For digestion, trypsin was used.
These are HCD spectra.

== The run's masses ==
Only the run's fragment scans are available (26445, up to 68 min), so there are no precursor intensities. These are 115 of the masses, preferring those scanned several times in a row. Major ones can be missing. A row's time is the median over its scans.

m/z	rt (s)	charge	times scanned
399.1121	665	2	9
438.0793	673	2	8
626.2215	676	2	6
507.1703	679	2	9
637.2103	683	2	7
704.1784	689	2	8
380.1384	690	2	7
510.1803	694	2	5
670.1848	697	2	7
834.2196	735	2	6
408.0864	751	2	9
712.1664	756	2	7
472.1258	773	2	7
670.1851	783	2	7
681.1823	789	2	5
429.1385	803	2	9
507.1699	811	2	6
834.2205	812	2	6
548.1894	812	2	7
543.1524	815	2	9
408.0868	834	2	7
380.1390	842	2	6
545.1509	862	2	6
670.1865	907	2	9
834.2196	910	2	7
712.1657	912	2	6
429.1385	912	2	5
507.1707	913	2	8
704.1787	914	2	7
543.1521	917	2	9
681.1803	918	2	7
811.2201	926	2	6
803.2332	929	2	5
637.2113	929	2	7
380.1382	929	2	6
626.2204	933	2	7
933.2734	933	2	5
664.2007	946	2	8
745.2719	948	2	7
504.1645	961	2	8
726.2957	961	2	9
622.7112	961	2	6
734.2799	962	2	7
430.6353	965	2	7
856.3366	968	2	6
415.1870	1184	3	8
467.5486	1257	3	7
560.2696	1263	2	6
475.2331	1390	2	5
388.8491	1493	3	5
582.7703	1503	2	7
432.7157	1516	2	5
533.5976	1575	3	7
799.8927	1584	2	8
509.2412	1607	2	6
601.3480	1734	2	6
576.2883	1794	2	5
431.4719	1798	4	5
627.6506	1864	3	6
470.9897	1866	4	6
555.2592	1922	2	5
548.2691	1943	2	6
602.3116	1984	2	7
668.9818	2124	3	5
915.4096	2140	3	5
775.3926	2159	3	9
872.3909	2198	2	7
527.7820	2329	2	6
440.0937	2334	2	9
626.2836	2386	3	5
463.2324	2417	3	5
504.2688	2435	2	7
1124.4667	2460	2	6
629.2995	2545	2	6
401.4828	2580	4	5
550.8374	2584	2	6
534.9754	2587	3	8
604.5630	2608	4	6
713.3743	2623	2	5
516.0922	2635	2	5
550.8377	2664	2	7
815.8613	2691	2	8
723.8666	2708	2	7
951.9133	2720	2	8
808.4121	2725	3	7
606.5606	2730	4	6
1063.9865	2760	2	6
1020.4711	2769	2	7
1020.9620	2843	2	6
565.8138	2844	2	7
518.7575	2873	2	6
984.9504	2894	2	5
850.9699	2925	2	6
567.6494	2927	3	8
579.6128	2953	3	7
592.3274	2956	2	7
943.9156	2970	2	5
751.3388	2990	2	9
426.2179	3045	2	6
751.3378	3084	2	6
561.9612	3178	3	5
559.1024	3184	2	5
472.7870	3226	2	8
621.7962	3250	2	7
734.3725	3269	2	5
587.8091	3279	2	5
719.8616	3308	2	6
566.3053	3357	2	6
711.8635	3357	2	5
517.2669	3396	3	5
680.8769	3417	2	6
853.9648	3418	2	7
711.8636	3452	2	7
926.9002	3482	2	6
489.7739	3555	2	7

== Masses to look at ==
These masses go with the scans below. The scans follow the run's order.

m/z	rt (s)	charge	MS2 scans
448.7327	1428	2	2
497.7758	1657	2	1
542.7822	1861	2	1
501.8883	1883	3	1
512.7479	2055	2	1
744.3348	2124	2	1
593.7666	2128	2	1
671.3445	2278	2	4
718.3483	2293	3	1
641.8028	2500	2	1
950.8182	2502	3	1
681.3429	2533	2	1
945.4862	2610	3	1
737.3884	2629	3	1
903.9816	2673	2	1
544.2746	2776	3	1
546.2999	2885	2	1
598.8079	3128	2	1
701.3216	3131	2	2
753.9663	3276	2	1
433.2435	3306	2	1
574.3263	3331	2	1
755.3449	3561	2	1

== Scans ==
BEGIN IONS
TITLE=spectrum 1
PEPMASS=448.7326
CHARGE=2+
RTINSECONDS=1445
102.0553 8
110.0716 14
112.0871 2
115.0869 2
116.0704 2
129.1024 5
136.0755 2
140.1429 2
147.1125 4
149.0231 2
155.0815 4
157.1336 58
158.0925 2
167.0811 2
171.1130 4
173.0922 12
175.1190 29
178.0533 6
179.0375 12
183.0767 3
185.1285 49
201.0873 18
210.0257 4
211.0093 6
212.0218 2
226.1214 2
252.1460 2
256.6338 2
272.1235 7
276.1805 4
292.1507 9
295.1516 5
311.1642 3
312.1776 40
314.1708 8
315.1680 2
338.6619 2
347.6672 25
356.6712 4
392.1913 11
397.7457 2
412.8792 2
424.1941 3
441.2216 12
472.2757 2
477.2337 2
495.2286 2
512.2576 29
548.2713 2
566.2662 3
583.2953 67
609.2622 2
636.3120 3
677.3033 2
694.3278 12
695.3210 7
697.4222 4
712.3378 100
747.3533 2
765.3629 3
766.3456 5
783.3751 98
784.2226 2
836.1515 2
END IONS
Labelled peaks: y1 at 175.1190, y2 at 312.1776, y3 at 441.2216, y4 at 512.2576, y4 2+ at 256.6338, y5 at 583.2953, y5 2+ at 292.1507, y6 at 712.3378, y6 2+ at 356.6712, y7 at 783.3751, y7 2+ at 392.1913, b2 at 185.1285, b3 at 314.1708, y1-NH3 at 158.0925, y2-NH3 at 295.1516, y3-NH3 at 424.1941, y4-NH3 at 495.2286, y5-NH3 at 566.2662, y6-H2O at 694.3278, y6-H2O 2+ at 347.6672, y7-H2O at 765.3629, y7-NH3 at 766.3456, a2 at 157.1336, int(AE-CO) at 173.0922, int(AE-H2O) at 183.0767, int(AE) at 201.0873, int(AEA) at 272.1235, immonium E at 102.0553, immonium H at 110.0716, immonium R-NH3 at 112.0871
Possible identities:
1) IAEAAEHR [99%]

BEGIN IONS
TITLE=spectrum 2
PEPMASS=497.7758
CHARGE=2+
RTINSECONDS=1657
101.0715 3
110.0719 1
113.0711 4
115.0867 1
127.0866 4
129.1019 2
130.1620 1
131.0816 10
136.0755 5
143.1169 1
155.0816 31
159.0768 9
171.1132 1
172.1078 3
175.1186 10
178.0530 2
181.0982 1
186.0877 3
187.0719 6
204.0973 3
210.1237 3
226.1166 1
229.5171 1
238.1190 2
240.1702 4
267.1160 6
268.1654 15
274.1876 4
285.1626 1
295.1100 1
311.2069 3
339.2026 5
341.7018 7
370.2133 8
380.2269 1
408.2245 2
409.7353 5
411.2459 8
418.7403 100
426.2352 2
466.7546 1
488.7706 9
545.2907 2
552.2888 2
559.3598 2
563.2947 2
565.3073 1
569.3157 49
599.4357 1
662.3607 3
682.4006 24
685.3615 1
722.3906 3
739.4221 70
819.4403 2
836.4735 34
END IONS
Labelled peaks: y1 at 175.1186, y2 at 274.1876, y3 at 411.2459, y5 at 569.3157, y5 2+ at 285.1626, y6 at 682.4006, y6 2+ at 341.7018, y7 at 739.4221, y7 2+ at 370.2133, y8 at 836.4735, y8 2+ at 418.7403, b2 at 159.0768, b5 at 426.2352, y5-NH3 at 552.2888, y7-NH3 at 722.3906, y8-NH3 at 819.4403, y8-H2O 2+ at 409.7353, b3-H2O at 238.1190, b5-H2O at 408.2245, a2 at 131.0816, prec-H2O 2+ at 488.7706, int(PG-CO) at 127.0866, int(GL-CO) at 143.1169, int(PG) at 155.0816, int(GL) at 171.1132, int(PGL) at 268.1654, int(PGLA) at 339.2026, int(PGLASH) at 563.2947, immonium H at 110.0719
Possible identities:
1) GTPGLASHVR [99%]

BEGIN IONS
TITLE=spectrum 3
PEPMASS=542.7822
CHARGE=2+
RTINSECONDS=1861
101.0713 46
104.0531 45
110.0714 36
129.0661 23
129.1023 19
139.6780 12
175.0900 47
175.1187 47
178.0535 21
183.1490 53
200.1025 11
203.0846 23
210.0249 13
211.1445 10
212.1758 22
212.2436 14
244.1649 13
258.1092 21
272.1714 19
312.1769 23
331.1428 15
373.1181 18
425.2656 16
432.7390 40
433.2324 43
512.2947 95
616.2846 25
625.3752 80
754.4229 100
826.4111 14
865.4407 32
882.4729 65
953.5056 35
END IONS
Labelled peaks: y1 at 175.1187, y2 at 312.1769, y3 at 425.2656, y4 at 512.2947, y5 at 625.3752, y6 at 754.4229, y7 at 882.4729, y8 at 953.5056, b2 at 203.0846, b3 at 331.1428, y7-NH3 at 865.4407, y7-H2O 2+ at 432.7390, y7-NH3 2+ at 433.2324, a2 at 175.0900, int(AQ) at 200.1025, int(QE) at 258.1092, immonium Q at 101.0713, immonium M at 104.0531, immonium H at 110.0714
Possible identities:
1) MAQEISIHR [99%]

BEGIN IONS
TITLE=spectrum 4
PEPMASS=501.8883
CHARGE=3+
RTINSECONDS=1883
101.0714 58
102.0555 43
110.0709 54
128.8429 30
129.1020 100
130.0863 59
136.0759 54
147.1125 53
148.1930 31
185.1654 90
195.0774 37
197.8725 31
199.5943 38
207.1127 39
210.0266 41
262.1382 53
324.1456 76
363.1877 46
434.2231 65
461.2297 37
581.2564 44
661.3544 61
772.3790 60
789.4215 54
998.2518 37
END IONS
Labelled peaks: y1 at 147.1125, y2 at 262.1382, y3 at 363.1877, y4 at 434.2231, y5 at 581.2564, b2 at 324.1456, y1-H2O at 129.1020, y1-NH3 at 130.0863, immonium Q at 101.0714, immonium E at 102.0555, immonium H at 110.0709
Possible identities:
1) WHLNEDQM[+15.9949]ATDK [99%]

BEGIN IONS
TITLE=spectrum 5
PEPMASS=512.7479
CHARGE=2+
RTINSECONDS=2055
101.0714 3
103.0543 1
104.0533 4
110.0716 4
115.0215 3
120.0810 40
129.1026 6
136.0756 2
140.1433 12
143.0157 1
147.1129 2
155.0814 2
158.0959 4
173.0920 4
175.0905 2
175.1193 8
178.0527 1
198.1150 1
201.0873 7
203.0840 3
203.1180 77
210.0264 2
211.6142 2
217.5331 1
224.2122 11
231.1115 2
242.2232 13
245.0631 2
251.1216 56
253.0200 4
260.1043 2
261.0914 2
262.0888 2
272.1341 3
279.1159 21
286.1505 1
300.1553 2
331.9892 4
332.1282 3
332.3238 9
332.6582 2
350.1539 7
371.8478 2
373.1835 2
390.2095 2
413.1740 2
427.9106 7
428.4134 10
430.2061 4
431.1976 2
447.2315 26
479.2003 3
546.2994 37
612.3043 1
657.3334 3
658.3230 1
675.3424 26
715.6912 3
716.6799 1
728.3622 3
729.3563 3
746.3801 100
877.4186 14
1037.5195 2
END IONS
Labelled peaks: y1 at 175.1193, y3 at 390.2095, y4 at 447.2315, y5 at 546.2994, y6 at 675.3424, y7 at 746.3801, y8 at 877.4186, b2 at 279.1159, b3 at 350.1539, b4 at 479.2003, y2-NH3 at 272.1341, y3-NH3 at 373.1835, y4-NH3 at 430.2061, y6-H2O at 657.3334, y7-H2O at 728.3622, y7-NH3 at 729.3563, a2 at 251.1216, int(AE-CO) at 173.0920, int(MA-CO) at 175.0905, int(AE) at 201.0873, int(MA) at 203.0840, int(AEV) at 300.1553, int(MAE) at 332.1282, int(MAEV) at 431.1976, immonium M at 104.0533, immonium F at 120.0810
Possible identities:
1) FMAEVGTNR [99%]

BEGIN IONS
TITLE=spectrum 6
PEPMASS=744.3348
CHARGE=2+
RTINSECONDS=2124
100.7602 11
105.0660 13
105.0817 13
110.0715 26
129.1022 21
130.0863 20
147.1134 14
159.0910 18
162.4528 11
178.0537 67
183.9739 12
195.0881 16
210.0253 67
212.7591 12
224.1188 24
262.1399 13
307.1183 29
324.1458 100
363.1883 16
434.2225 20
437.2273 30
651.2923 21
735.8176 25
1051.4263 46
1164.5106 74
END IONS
Relative to scan 4, this peptide measures about 15.99 Da lighter. The peaks in common include that scan's b2, y1, y2, y3 and y4.
Labelled peaks: y1 at 147.1134, y2 at 262.1399, y3 at 363.1883, y4 at 434.2225, y9 at 1051.4263, y10 at 1164.5106, y11 2+ at 651.2923, b2 at 324.1458, b3 at 437.2273, y1-H2O at 129.1022, y1-NH3 at 130.0863, prec-NH3 2+ at 735.8176, immonium H at 110.0715, immonium W at 159.0910
Possible identities:
1) WHLNEDQMATDK [99%]

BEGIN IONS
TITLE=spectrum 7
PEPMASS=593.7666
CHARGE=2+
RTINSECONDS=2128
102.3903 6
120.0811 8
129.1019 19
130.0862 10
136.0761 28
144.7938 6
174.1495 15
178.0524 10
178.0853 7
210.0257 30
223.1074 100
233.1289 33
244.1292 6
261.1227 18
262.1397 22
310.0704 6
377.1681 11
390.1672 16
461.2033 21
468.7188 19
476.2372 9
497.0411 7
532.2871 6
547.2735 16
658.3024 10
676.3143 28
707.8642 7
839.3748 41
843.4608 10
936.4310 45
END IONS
Labelled peaks: y2 at 262.1397, y3 at 377.1681, y4 at 476.2372, y5 at 547.2735, y6 at 676.3143, y7 at 839.3748, y8 at 936.4310, y8 2+ at 468.7188, y1-H2O at 129.1019, y1-NH3 at 130.0862, y2-H2O at 244.1292, y6-H2O at 658.3024, a2 at 223.1074, int(YP-CO) at 233.1289, int(YP) at 261.1227, int(PYE) at 390.1672, int(PYEA) at 461.2033, immonium Y at 136.0761
Possible identities:
1) SYPYEAVDDK [99%]

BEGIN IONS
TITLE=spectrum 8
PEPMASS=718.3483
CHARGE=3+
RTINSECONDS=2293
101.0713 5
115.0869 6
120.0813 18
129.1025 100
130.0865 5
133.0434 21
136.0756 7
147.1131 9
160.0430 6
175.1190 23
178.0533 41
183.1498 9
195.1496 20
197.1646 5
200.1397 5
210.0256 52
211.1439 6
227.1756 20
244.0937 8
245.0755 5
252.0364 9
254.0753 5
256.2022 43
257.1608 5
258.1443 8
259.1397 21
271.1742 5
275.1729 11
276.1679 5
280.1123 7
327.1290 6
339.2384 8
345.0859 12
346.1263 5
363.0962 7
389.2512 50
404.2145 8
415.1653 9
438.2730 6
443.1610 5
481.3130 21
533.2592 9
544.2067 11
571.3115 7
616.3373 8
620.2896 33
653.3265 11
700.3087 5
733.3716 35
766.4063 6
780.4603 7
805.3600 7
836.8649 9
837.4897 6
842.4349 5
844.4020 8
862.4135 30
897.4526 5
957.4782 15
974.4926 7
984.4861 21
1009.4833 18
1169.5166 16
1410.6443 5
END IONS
Labelled peaks: y1 at 147.1131, y2 at 275.1729, y3 at 404.2145, y4 at 533.2592, y5 at 620.2896, y6 at 733.3716, y7 at 862.4135, y8 at 1009.4833, y9 at 1169.5166, y14 2+ at 836.8649, b3 at 271.1742, b5 at 481.3130, b8 at 780.4603, b9 at 837.4897, y1-H2O at 129.1025, y1-NH3 at 130.0865, y2-H2O at 257.1608, y2-NH3 at 258.1443, y7-H2O at 844.4020, a2 at 115.0869, int(KPL) at 339.2384, int(SEE) at 346.1263, immonium Q at 101.0713, immonium F at 120.0813, immonium C(cam) at 133.0434
Possible identities:
1) AAKPLPTTGM[+15.9949]C[+57.0215]FELSEEQK [99%]

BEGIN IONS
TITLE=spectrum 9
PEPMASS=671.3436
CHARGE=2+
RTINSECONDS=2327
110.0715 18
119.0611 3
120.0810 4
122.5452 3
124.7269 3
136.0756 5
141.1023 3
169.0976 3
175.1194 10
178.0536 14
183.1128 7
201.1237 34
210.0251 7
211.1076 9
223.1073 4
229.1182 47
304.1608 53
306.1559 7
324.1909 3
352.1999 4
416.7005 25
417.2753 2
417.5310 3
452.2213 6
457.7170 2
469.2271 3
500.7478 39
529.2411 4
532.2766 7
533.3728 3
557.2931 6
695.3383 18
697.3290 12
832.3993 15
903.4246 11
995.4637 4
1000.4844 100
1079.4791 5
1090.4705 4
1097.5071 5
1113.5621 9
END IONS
Labelled peaks: y1 at 175.1194, y2 at 304.1608, y4 at 532.2766, y5 at 695.3383, y6 at 832.3993, y6 2+ at 416.7005, y7 at 903.4246, y7 2+ at 452.2213, y8 at 1000.4844, y8 2+ at 500.7478, y9 at 1113.5621, y9 2+ at 557.2931, b2 at 229.1182, b2-H2O at 211.1076, b3-H2O at 324.1909, a2 at 201.1237, int(PA-CO) at 141.1023, int(PA) at 169.0976, int(PAH) at 306.1559, int(HYLD) at 529.2411, int(PAHYLD) at 697.3290, immonium H at 110.0715, immonium Y at 136.0756
Possible identities:
1) EVIPAHYLDER [99%]

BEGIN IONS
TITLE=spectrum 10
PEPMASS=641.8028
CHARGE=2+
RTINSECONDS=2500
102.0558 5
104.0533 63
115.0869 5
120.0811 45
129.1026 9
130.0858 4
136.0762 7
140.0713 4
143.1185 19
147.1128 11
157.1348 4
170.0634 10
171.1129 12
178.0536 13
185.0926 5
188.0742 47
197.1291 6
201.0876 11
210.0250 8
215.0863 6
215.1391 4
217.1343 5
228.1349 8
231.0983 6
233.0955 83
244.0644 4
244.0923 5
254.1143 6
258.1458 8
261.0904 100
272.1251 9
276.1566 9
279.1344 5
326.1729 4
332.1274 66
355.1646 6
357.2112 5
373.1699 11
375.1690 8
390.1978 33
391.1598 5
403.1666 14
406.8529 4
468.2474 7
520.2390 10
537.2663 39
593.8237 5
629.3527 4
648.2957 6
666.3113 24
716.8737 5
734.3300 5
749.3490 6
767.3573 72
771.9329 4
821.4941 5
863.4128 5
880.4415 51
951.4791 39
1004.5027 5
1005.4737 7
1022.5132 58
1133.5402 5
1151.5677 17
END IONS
Labelled peaks: y1 at 147.1128, y2 at 276.1566, y3 at 390.1978, y4 at 537.2663, y5 at 666.3113, y6 at 767.3573, y7 at 880.4415, y8 at 951.4791, y9 at 1022.5132, y10 at 1151.5677, b2 at 261.0904, b3 at 332.1274, b4 at 403.1666, y1-H2O at 129.1026, y1-NH3 at 130.0858, y2-H2O at 258.1458, y3-NH3 at 373.1699, y4-NH3 at 520.2390, y5-H2O at 648.2957, y6-H2O at 749.3490, y7-NH3 at 863.4128, y9-H2O at 1004.5027, y10-H2O at 1133.5402, a2 at 233.0955, a4 at 375.1690, int(LT-H2O) at 197.1291, int(EA) at 201.0876, int(LT) at 215.1391, int(TE) at 231.0983, int(NE) at 244.0923, int(EAA-H2O) at 254.1143, int(EAA) at 272.1251, int(AALT) at 357.2112, int(EFN) at 391.1598, immonium E at 102.0558, immonium M at 104.0533, immonium F at 120.0811
Possible identities:
1) MEAALTEFNEK [99%]

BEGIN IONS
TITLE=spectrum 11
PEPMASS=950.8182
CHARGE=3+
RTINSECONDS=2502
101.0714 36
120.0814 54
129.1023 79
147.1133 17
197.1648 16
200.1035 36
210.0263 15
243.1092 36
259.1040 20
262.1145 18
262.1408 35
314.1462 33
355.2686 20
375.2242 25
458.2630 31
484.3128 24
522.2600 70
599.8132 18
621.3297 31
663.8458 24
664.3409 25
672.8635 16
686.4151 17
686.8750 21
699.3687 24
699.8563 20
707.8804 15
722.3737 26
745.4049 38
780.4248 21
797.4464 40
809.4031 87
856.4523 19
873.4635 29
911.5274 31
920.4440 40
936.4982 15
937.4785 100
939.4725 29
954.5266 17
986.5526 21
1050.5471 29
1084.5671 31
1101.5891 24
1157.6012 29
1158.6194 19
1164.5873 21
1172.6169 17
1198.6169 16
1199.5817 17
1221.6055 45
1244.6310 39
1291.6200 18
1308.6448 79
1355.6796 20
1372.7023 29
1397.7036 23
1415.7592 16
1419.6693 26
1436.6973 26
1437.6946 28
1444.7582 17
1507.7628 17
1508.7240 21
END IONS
Labelled peaks: y1 at 147.1133, y2 at 262.1408, y3 at 375.2242, y4 at 522.2600, y5 at 621.3297, y6 at 722.3737, y7 at 809.4031, y8 at 937.4785, y9 at 1050.5471, y10 at 1164.5873, y11 at 1221.6055, y12 at 1308.6448, y13 at 1436.6973, y14 at 1507.7628, b3 at 355.2686, b4 at 484.3128, b7 at 797.4464, b8 at 954.5266, b9 at 1101.5891, b12 2+ at 707.8804, y1-H2O at 129.1023, y4-CH4SO at 458.2630, y7-CH4SO at 745.4049, y8-CH4SO at 873.4635, y8-NH3 at 920.4440, y9-CH4SO at 986.5526, y12-NH3 at 1291.6200, y13-CH4SO at 1372.7023, y13-NH3 at 1419.6693, b7-NH3 at 780.4248, b9-NH3 at 1084.5671, b10-NH3 at 1198.6169, b10-NH3 2+ at 599.8132, b11-NH3 2+ at 663.8458, b12-NH3 at 1397.7036, b12-NH3 2+ at 699.3687, int(AQ) at 200.1035, int(NQ) at 243.1092, int(SGN) at 259.1040, int(NAQ) at 314.1462, immonium Q at 101.0714, immonium F at 120.0814, y13 M+1 at 1437.6946
Possible identities:
1) KILENAQR[+0.9840]FNQAQSGNIQSTVM[+15.9949]LDK [90%]

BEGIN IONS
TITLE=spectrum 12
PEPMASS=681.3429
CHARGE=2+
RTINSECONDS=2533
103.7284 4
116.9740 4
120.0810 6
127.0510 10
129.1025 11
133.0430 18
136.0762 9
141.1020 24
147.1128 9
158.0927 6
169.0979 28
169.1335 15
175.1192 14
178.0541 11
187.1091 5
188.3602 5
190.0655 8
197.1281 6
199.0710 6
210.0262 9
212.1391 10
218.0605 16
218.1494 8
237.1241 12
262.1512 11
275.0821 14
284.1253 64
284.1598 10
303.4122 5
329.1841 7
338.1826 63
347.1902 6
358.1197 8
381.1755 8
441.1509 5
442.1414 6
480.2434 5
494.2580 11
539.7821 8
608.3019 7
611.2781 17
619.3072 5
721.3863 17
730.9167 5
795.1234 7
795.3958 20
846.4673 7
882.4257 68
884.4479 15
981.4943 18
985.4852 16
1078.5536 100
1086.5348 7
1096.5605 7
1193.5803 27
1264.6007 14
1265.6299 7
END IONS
Labelled peaks: y1 at 175.1192, y2 at 262.1512, y5 at 611.2781, y7 at 795.3958, y8 at 882.4257, y9 at 981.4943, y10 at 1078.5536, y10 2+ at 539.7821, y11 at 1193.5803, y12 at 1264.6007, b2 at 169.0979, b3 at 284.1253, b4 at 381.1755, b5 at 480.2434, y1-NH3 at 158.0927, a2 at 141.1020, int(PV-CO) at 169.1335, int(VS) at 187.1091, int(PV) at 197.1281, int(PVS) at 284.1598, int(SLAG) at 329.1841, immonium Y at 136.0762
Possible identities:
1) PADPVSLAGYESR [90%]

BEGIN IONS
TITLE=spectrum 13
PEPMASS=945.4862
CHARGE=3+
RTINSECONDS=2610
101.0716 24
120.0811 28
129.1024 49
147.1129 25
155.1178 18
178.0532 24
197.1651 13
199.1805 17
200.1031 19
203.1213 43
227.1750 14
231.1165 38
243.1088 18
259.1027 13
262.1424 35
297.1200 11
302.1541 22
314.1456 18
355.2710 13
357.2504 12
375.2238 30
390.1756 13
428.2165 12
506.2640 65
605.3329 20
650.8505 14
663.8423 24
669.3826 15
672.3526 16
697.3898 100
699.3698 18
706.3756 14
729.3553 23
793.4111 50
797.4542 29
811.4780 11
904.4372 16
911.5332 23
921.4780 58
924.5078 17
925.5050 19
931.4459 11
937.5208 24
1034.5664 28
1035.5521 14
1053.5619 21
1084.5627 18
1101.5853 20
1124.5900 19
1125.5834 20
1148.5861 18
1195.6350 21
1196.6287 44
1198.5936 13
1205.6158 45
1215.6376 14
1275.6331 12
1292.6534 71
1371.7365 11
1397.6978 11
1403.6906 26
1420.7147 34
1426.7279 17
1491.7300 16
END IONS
Compared with scan 11, this peptide measures about 16.00 Da lighter. Recurring here: that scan's b3, b7, b9, y1, y2 and y3. Shifted by that mass: that scan's y4 to 506.2640, y5 to 605.3329, y6 to 706.3756, y7 to 793.4111, y8 to 921.4780.
Labelled peaks: y1 at 147.1129, y2 at 262.1424, y3 at 375.2238, y4 at 506.2640, y5 at 605.3329, y6 at 706.3756, y7 at 793.4111, y8 at 921.4780, y9 at 1034.5664, y10 at 1148.5861, y11 at 1205.6158, y12 at 1292.6534, y13 at 1420.7147, y14 at 1491.7300, b3 at 355.2710, b6 at 669.3826, b7 at 797.4542, b9 at 1101.5853, b10 at 1215.6376, b11 2+ at 672.3526, y1-H2O at 129.1024, y8-NH3 at 904.4372, y12-NH3 at 1275.6331, y13-NH3 at 1403.6906, b8-NH3 at 937.5208, b9-NH3 at 1084.5627, b11-NH3 2+ at 663.8423, b12-NH3 at 1397.6978, b12-NH3 2+ at 699.3698, int(IL-CO) at 199.1805, int(AQ) at 200.1031, int(VM-CO) at 203.1213, int(IL) at 227.1750, int(VM) at 231.1165, int(NQ) at 243.1088, int(SGN) at 259.1027, int(NAQ) at 314.1456, int(FNQ) at 390.1756, int(LENA) at 428.2165, immonium Q at 101.0716, immonium F at 120.0811
Possible identities:
1) KILENAQR[+0.9840]FNQAQSGNIQSTVMLDK [90%]

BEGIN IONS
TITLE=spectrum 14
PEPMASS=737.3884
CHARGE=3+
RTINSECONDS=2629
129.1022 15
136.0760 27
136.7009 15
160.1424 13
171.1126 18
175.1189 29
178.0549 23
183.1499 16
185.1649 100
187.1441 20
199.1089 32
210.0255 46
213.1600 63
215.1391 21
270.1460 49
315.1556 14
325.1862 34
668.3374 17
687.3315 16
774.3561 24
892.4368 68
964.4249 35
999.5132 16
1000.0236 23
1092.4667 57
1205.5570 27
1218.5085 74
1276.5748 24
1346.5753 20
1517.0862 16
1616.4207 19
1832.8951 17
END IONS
Labelled peaks: y1 at 175.1189, y6 at 774.3561, y10 at 1218.5085, y15 2+ at 892.4368, b2 at 213.1600, a2 at 185.1649, int(TP-CO) at 171.1126, int(LT-CO) at 187.1441, int(TP) at 199.1089, int(LT) at 215.1391, int(PIN) at 325.1862
Possible identities:
1) VILTPINLKGEEEPNC[+57.0215]VER [90%]

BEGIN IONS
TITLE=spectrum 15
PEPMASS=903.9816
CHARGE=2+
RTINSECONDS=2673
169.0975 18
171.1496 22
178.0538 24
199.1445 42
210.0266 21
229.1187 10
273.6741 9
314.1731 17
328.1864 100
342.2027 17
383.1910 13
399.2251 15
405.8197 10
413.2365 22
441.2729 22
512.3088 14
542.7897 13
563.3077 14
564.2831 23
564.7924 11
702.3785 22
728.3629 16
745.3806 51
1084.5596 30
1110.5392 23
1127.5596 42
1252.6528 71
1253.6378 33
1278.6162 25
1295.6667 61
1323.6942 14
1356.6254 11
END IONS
Labelled peaks: y6 at 745.3806, y10 at 1127.5596, y10 2+ at 564.2831, y12 at 1295.6667, b2 at 199.1445, b3 at 328.1864, b4 at 441.2729, b5 at 512.3088, y6-NH3 at 728.3629, y10-NH3 at 1110.5392, y12-NH3 at 1278.6162, a2 at 171.1496, int(AP) at 169.0975, int(VE) at 229.1187, int(EIA) at 314.1731, int(VEI) at 342.2027, int(PGLD) at 383.1910, int(VEIA) at 413.2365
Possible identities:
1) VVEIAPAPGLDPETR[+0.9840]NK [70%]
2) VVEIAPAPGLDPETRN[+0.9840]K [15%]

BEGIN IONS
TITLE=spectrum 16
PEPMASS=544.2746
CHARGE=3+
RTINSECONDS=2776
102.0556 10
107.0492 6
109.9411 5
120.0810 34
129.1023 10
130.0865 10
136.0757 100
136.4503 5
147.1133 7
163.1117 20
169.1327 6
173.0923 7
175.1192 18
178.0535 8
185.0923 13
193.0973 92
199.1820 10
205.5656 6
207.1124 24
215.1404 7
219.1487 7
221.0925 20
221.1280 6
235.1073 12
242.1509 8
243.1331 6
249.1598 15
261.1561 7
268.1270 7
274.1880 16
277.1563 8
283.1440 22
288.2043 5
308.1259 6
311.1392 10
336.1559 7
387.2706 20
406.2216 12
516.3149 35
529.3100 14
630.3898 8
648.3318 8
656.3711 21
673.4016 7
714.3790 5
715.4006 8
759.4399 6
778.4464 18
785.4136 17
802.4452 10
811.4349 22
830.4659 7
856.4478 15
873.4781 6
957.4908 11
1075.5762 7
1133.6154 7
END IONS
Labelled peaks: none made
Possible identities: unassigned

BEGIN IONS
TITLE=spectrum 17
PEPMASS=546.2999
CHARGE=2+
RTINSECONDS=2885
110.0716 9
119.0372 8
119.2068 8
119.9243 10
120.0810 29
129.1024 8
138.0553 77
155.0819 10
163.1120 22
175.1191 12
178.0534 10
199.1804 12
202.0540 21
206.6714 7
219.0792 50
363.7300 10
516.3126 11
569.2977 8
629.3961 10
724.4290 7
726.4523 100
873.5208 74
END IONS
Labelled peaks: y1 at 175.1191, y4 at 516.3126, y5 at 629.3961, y6 at 726.4523, y6 2+ at 363.7300, y7 at 873.5208, b2 at 219.0792, b2-CH4SO at 155.0819, immonium F at 120.0810
Possible identities:
1) AM[+15.9949]FPLIVER [99%]

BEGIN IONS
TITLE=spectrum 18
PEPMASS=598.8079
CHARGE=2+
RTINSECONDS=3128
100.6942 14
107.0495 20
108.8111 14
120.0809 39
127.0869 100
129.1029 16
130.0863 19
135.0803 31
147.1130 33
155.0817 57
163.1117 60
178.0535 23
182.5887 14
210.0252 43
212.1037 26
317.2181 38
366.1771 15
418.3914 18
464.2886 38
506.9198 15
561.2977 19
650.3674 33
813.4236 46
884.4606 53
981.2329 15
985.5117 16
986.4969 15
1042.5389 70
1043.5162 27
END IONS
Labelled peaks: y1 at 147.1130, y3 at 317.2181, y4 at 464.2886, y5 at 650.3674, y6 at 813.4236, y7 at 884.4606, y8 at 985.5117, y9 at 1042.5389, b2 at 155.0817, b3 at 212.1037, y1-H2O at 129.1029, y1-NH3 at 130.0863, y10-H2O 2+ at 561.2977, b5-H2O at 366.1771, a2 at 127.0869, immonium F at 120.0809
Possible identities:
1) GPGTAYWFGLK [99%]

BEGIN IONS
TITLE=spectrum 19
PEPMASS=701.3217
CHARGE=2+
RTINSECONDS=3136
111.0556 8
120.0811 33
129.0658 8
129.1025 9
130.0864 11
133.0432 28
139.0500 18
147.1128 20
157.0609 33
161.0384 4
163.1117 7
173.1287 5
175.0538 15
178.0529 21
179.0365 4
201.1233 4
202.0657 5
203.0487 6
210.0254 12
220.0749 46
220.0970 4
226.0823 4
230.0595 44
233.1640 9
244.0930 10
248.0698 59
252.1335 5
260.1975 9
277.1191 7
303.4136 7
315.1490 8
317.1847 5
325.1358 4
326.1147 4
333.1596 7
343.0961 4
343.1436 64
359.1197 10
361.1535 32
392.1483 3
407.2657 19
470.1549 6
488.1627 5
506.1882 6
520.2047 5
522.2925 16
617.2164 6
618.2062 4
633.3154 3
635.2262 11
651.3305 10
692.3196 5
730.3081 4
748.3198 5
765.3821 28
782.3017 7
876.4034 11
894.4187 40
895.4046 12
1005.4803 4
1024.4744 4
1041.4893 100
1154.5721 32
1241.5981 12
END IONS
Labelled peaks: y1 at 147.1128, y2 at 260.1975, y3 at 407.2657, y4 at 522.2925, y5 at 651.3305, y6 at 765.3821, y7 at 894.4187, y8 at 1041.4893, y9 at 1154.5721, y10 at 1241.5981, b2 at 248.0698, b3 at 361.1535, y1-H2O at 129.1025, y1-NH3 at 130.0864, y7-H2O at 876.4034, b2-H2O at 230.0595, b3-H2O at 343.1436, a1 at 133.0432, a2 at 220.0749, a3 at 333.1596, prec-H2O 2+ at 692.3196, int(SI-CO) at 173.1287, int(SI) at 201.1233, int(EN-H2O) at 226.0823, int(EN) at 244.0930, int(FE) at 277.1191, int(NED) at 359.1197, int(EDF) at 392.1483, int(ENED) at 488.1627, int(NEDF) at 506.1882, int(FENE) at 520.2047, immonium F at 120.0811
Possible identities:
1) C[+57.0215]SIFENEDFLK [99%]

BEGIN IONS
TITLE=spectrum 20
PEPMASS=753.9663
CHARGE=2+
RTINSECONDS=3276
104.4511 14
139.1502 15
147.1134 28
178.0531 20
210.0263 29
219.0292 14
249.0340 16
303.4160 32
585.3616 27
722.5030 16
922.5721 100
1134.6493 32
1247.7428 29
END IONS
Labelled peaks: y1 at 147.1134, y5 at 585.3616, b8 at 922.5721, b10 at 1134.6493, b11 at 1247.7428
Possible identities:
1) RPLLTILDPDLIK [90%]

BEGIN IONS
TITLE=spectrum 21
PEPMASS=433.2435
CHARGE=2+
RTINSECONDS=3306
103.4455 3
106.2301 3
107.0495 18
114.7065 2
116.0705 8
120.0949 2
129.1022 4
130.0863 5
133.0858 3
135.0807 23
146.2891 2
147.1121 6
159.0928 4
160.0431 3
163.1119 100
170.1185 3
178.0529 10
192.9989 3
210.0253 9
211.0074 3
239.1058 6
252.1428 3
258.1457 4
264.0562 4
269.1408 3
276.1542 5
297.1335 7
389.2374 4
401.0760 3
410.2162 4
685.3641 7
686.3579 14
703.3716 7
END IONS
Labelled peaks: none made
Possible identities: no peptide assigned

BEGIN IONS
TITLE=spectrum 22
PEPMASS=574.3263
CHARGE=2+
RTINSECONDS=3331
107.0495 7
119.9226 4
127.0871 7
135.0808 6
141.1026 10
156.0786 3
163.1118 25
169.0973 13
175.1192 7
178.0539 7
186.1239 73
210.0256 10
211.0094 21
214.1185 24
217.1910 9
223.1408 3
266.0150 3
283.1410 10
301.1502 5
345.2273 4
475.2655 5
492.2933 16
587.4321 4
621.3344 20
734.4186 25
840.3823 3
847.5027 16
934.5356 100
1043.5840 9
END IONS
Labelled peaks: y1 at 175.1192, y3 at 345.2273, y4 at 492.2933, y5 at 621.3344, y6 at 734.4186, y7 at 847.5027, y8 at 934.5356, b2 at 214.1185, b3 at 301.1502, y4-NH3 at 475.2655, b3-H2O at 283.1410, a2 at 186.1239
Possible identities:
1) NVSLLEFGLR [99%]

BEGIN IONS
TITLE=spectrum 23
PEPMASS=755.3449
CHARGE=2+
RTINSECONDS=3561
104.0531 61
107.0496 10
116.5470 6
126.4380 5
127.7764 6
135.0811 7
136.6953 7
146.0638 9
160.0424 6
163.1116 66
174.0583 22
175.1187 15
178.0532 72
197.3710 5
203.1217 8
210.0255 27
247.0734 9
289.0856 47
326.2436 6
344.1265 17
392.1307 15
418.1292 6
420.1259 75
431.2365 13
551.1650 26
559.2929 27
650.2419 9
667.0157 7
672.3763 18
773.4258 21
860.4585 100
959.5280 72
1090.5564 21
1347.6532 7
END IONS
Labelled peaks: y1 at 175.1187, y3 at 431.2365, y4 at 559.2929, y5 at 672.3763, y6 at 773.4258, y7 at 860.4585, y8 at 959.5280, b1 at 174.0583, b2 at 289.0856, b3 at 420.1259, b4 at 551.1650, a1 at 146.0638, a3 at 392.1307, int(DM) at 247.0734, immonium M at 104.0531
Possible identities:
1) [+42.0106]-MDMMVSTLQQQR [99%]

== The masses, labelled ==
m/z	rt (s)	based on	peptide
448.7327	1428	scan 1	IAEAAEHR
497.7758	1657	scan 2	GTPGLASHVR
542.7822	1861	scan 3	MAQEISIHR
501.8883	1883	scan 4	WHLNEDQM[+15.9949]ATDK
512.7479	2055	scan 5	FMAEVGTNR
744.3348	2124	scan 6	WHLNEDQMATDK
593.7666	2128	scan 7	SYPYEAVDDK
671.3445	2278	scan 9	EVIPAHYLDER
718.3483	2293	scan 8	AAKPLPTTGM[+15.9949]C[+57.0215]FELSEEQK
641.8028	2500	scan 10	MEAALTEFNEK
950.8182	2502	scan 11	KILENAQR[+0.9840]FNQAQSGNIQSTVM[+15.9949]LDK
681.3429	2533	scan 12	PADPVSLAGYESR
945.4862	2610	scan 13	KILENAQR[+0.9840]FNQAQSGNIQSTVMLDK
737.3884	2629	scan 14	VILTPINLKGEEEPNC[+57.0215]VER
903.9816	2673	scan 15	VVEIAPAPGLDPETR[+0.9840]NK (site uncertain)
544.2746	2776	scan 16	unknown
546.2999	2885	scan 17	AM[+15.9949]FPLIVER
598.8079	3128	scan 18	GPGTAYWFGLK
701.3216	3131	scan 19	C[+57.0215]SIFENEDFLK
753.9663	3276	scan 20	RPLLTILDPDLIK
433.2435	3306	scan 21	unknown
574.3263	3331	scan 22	NVSLLEFGLR
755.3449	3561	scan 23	[+42.0106]-MDMMVSTLQQQR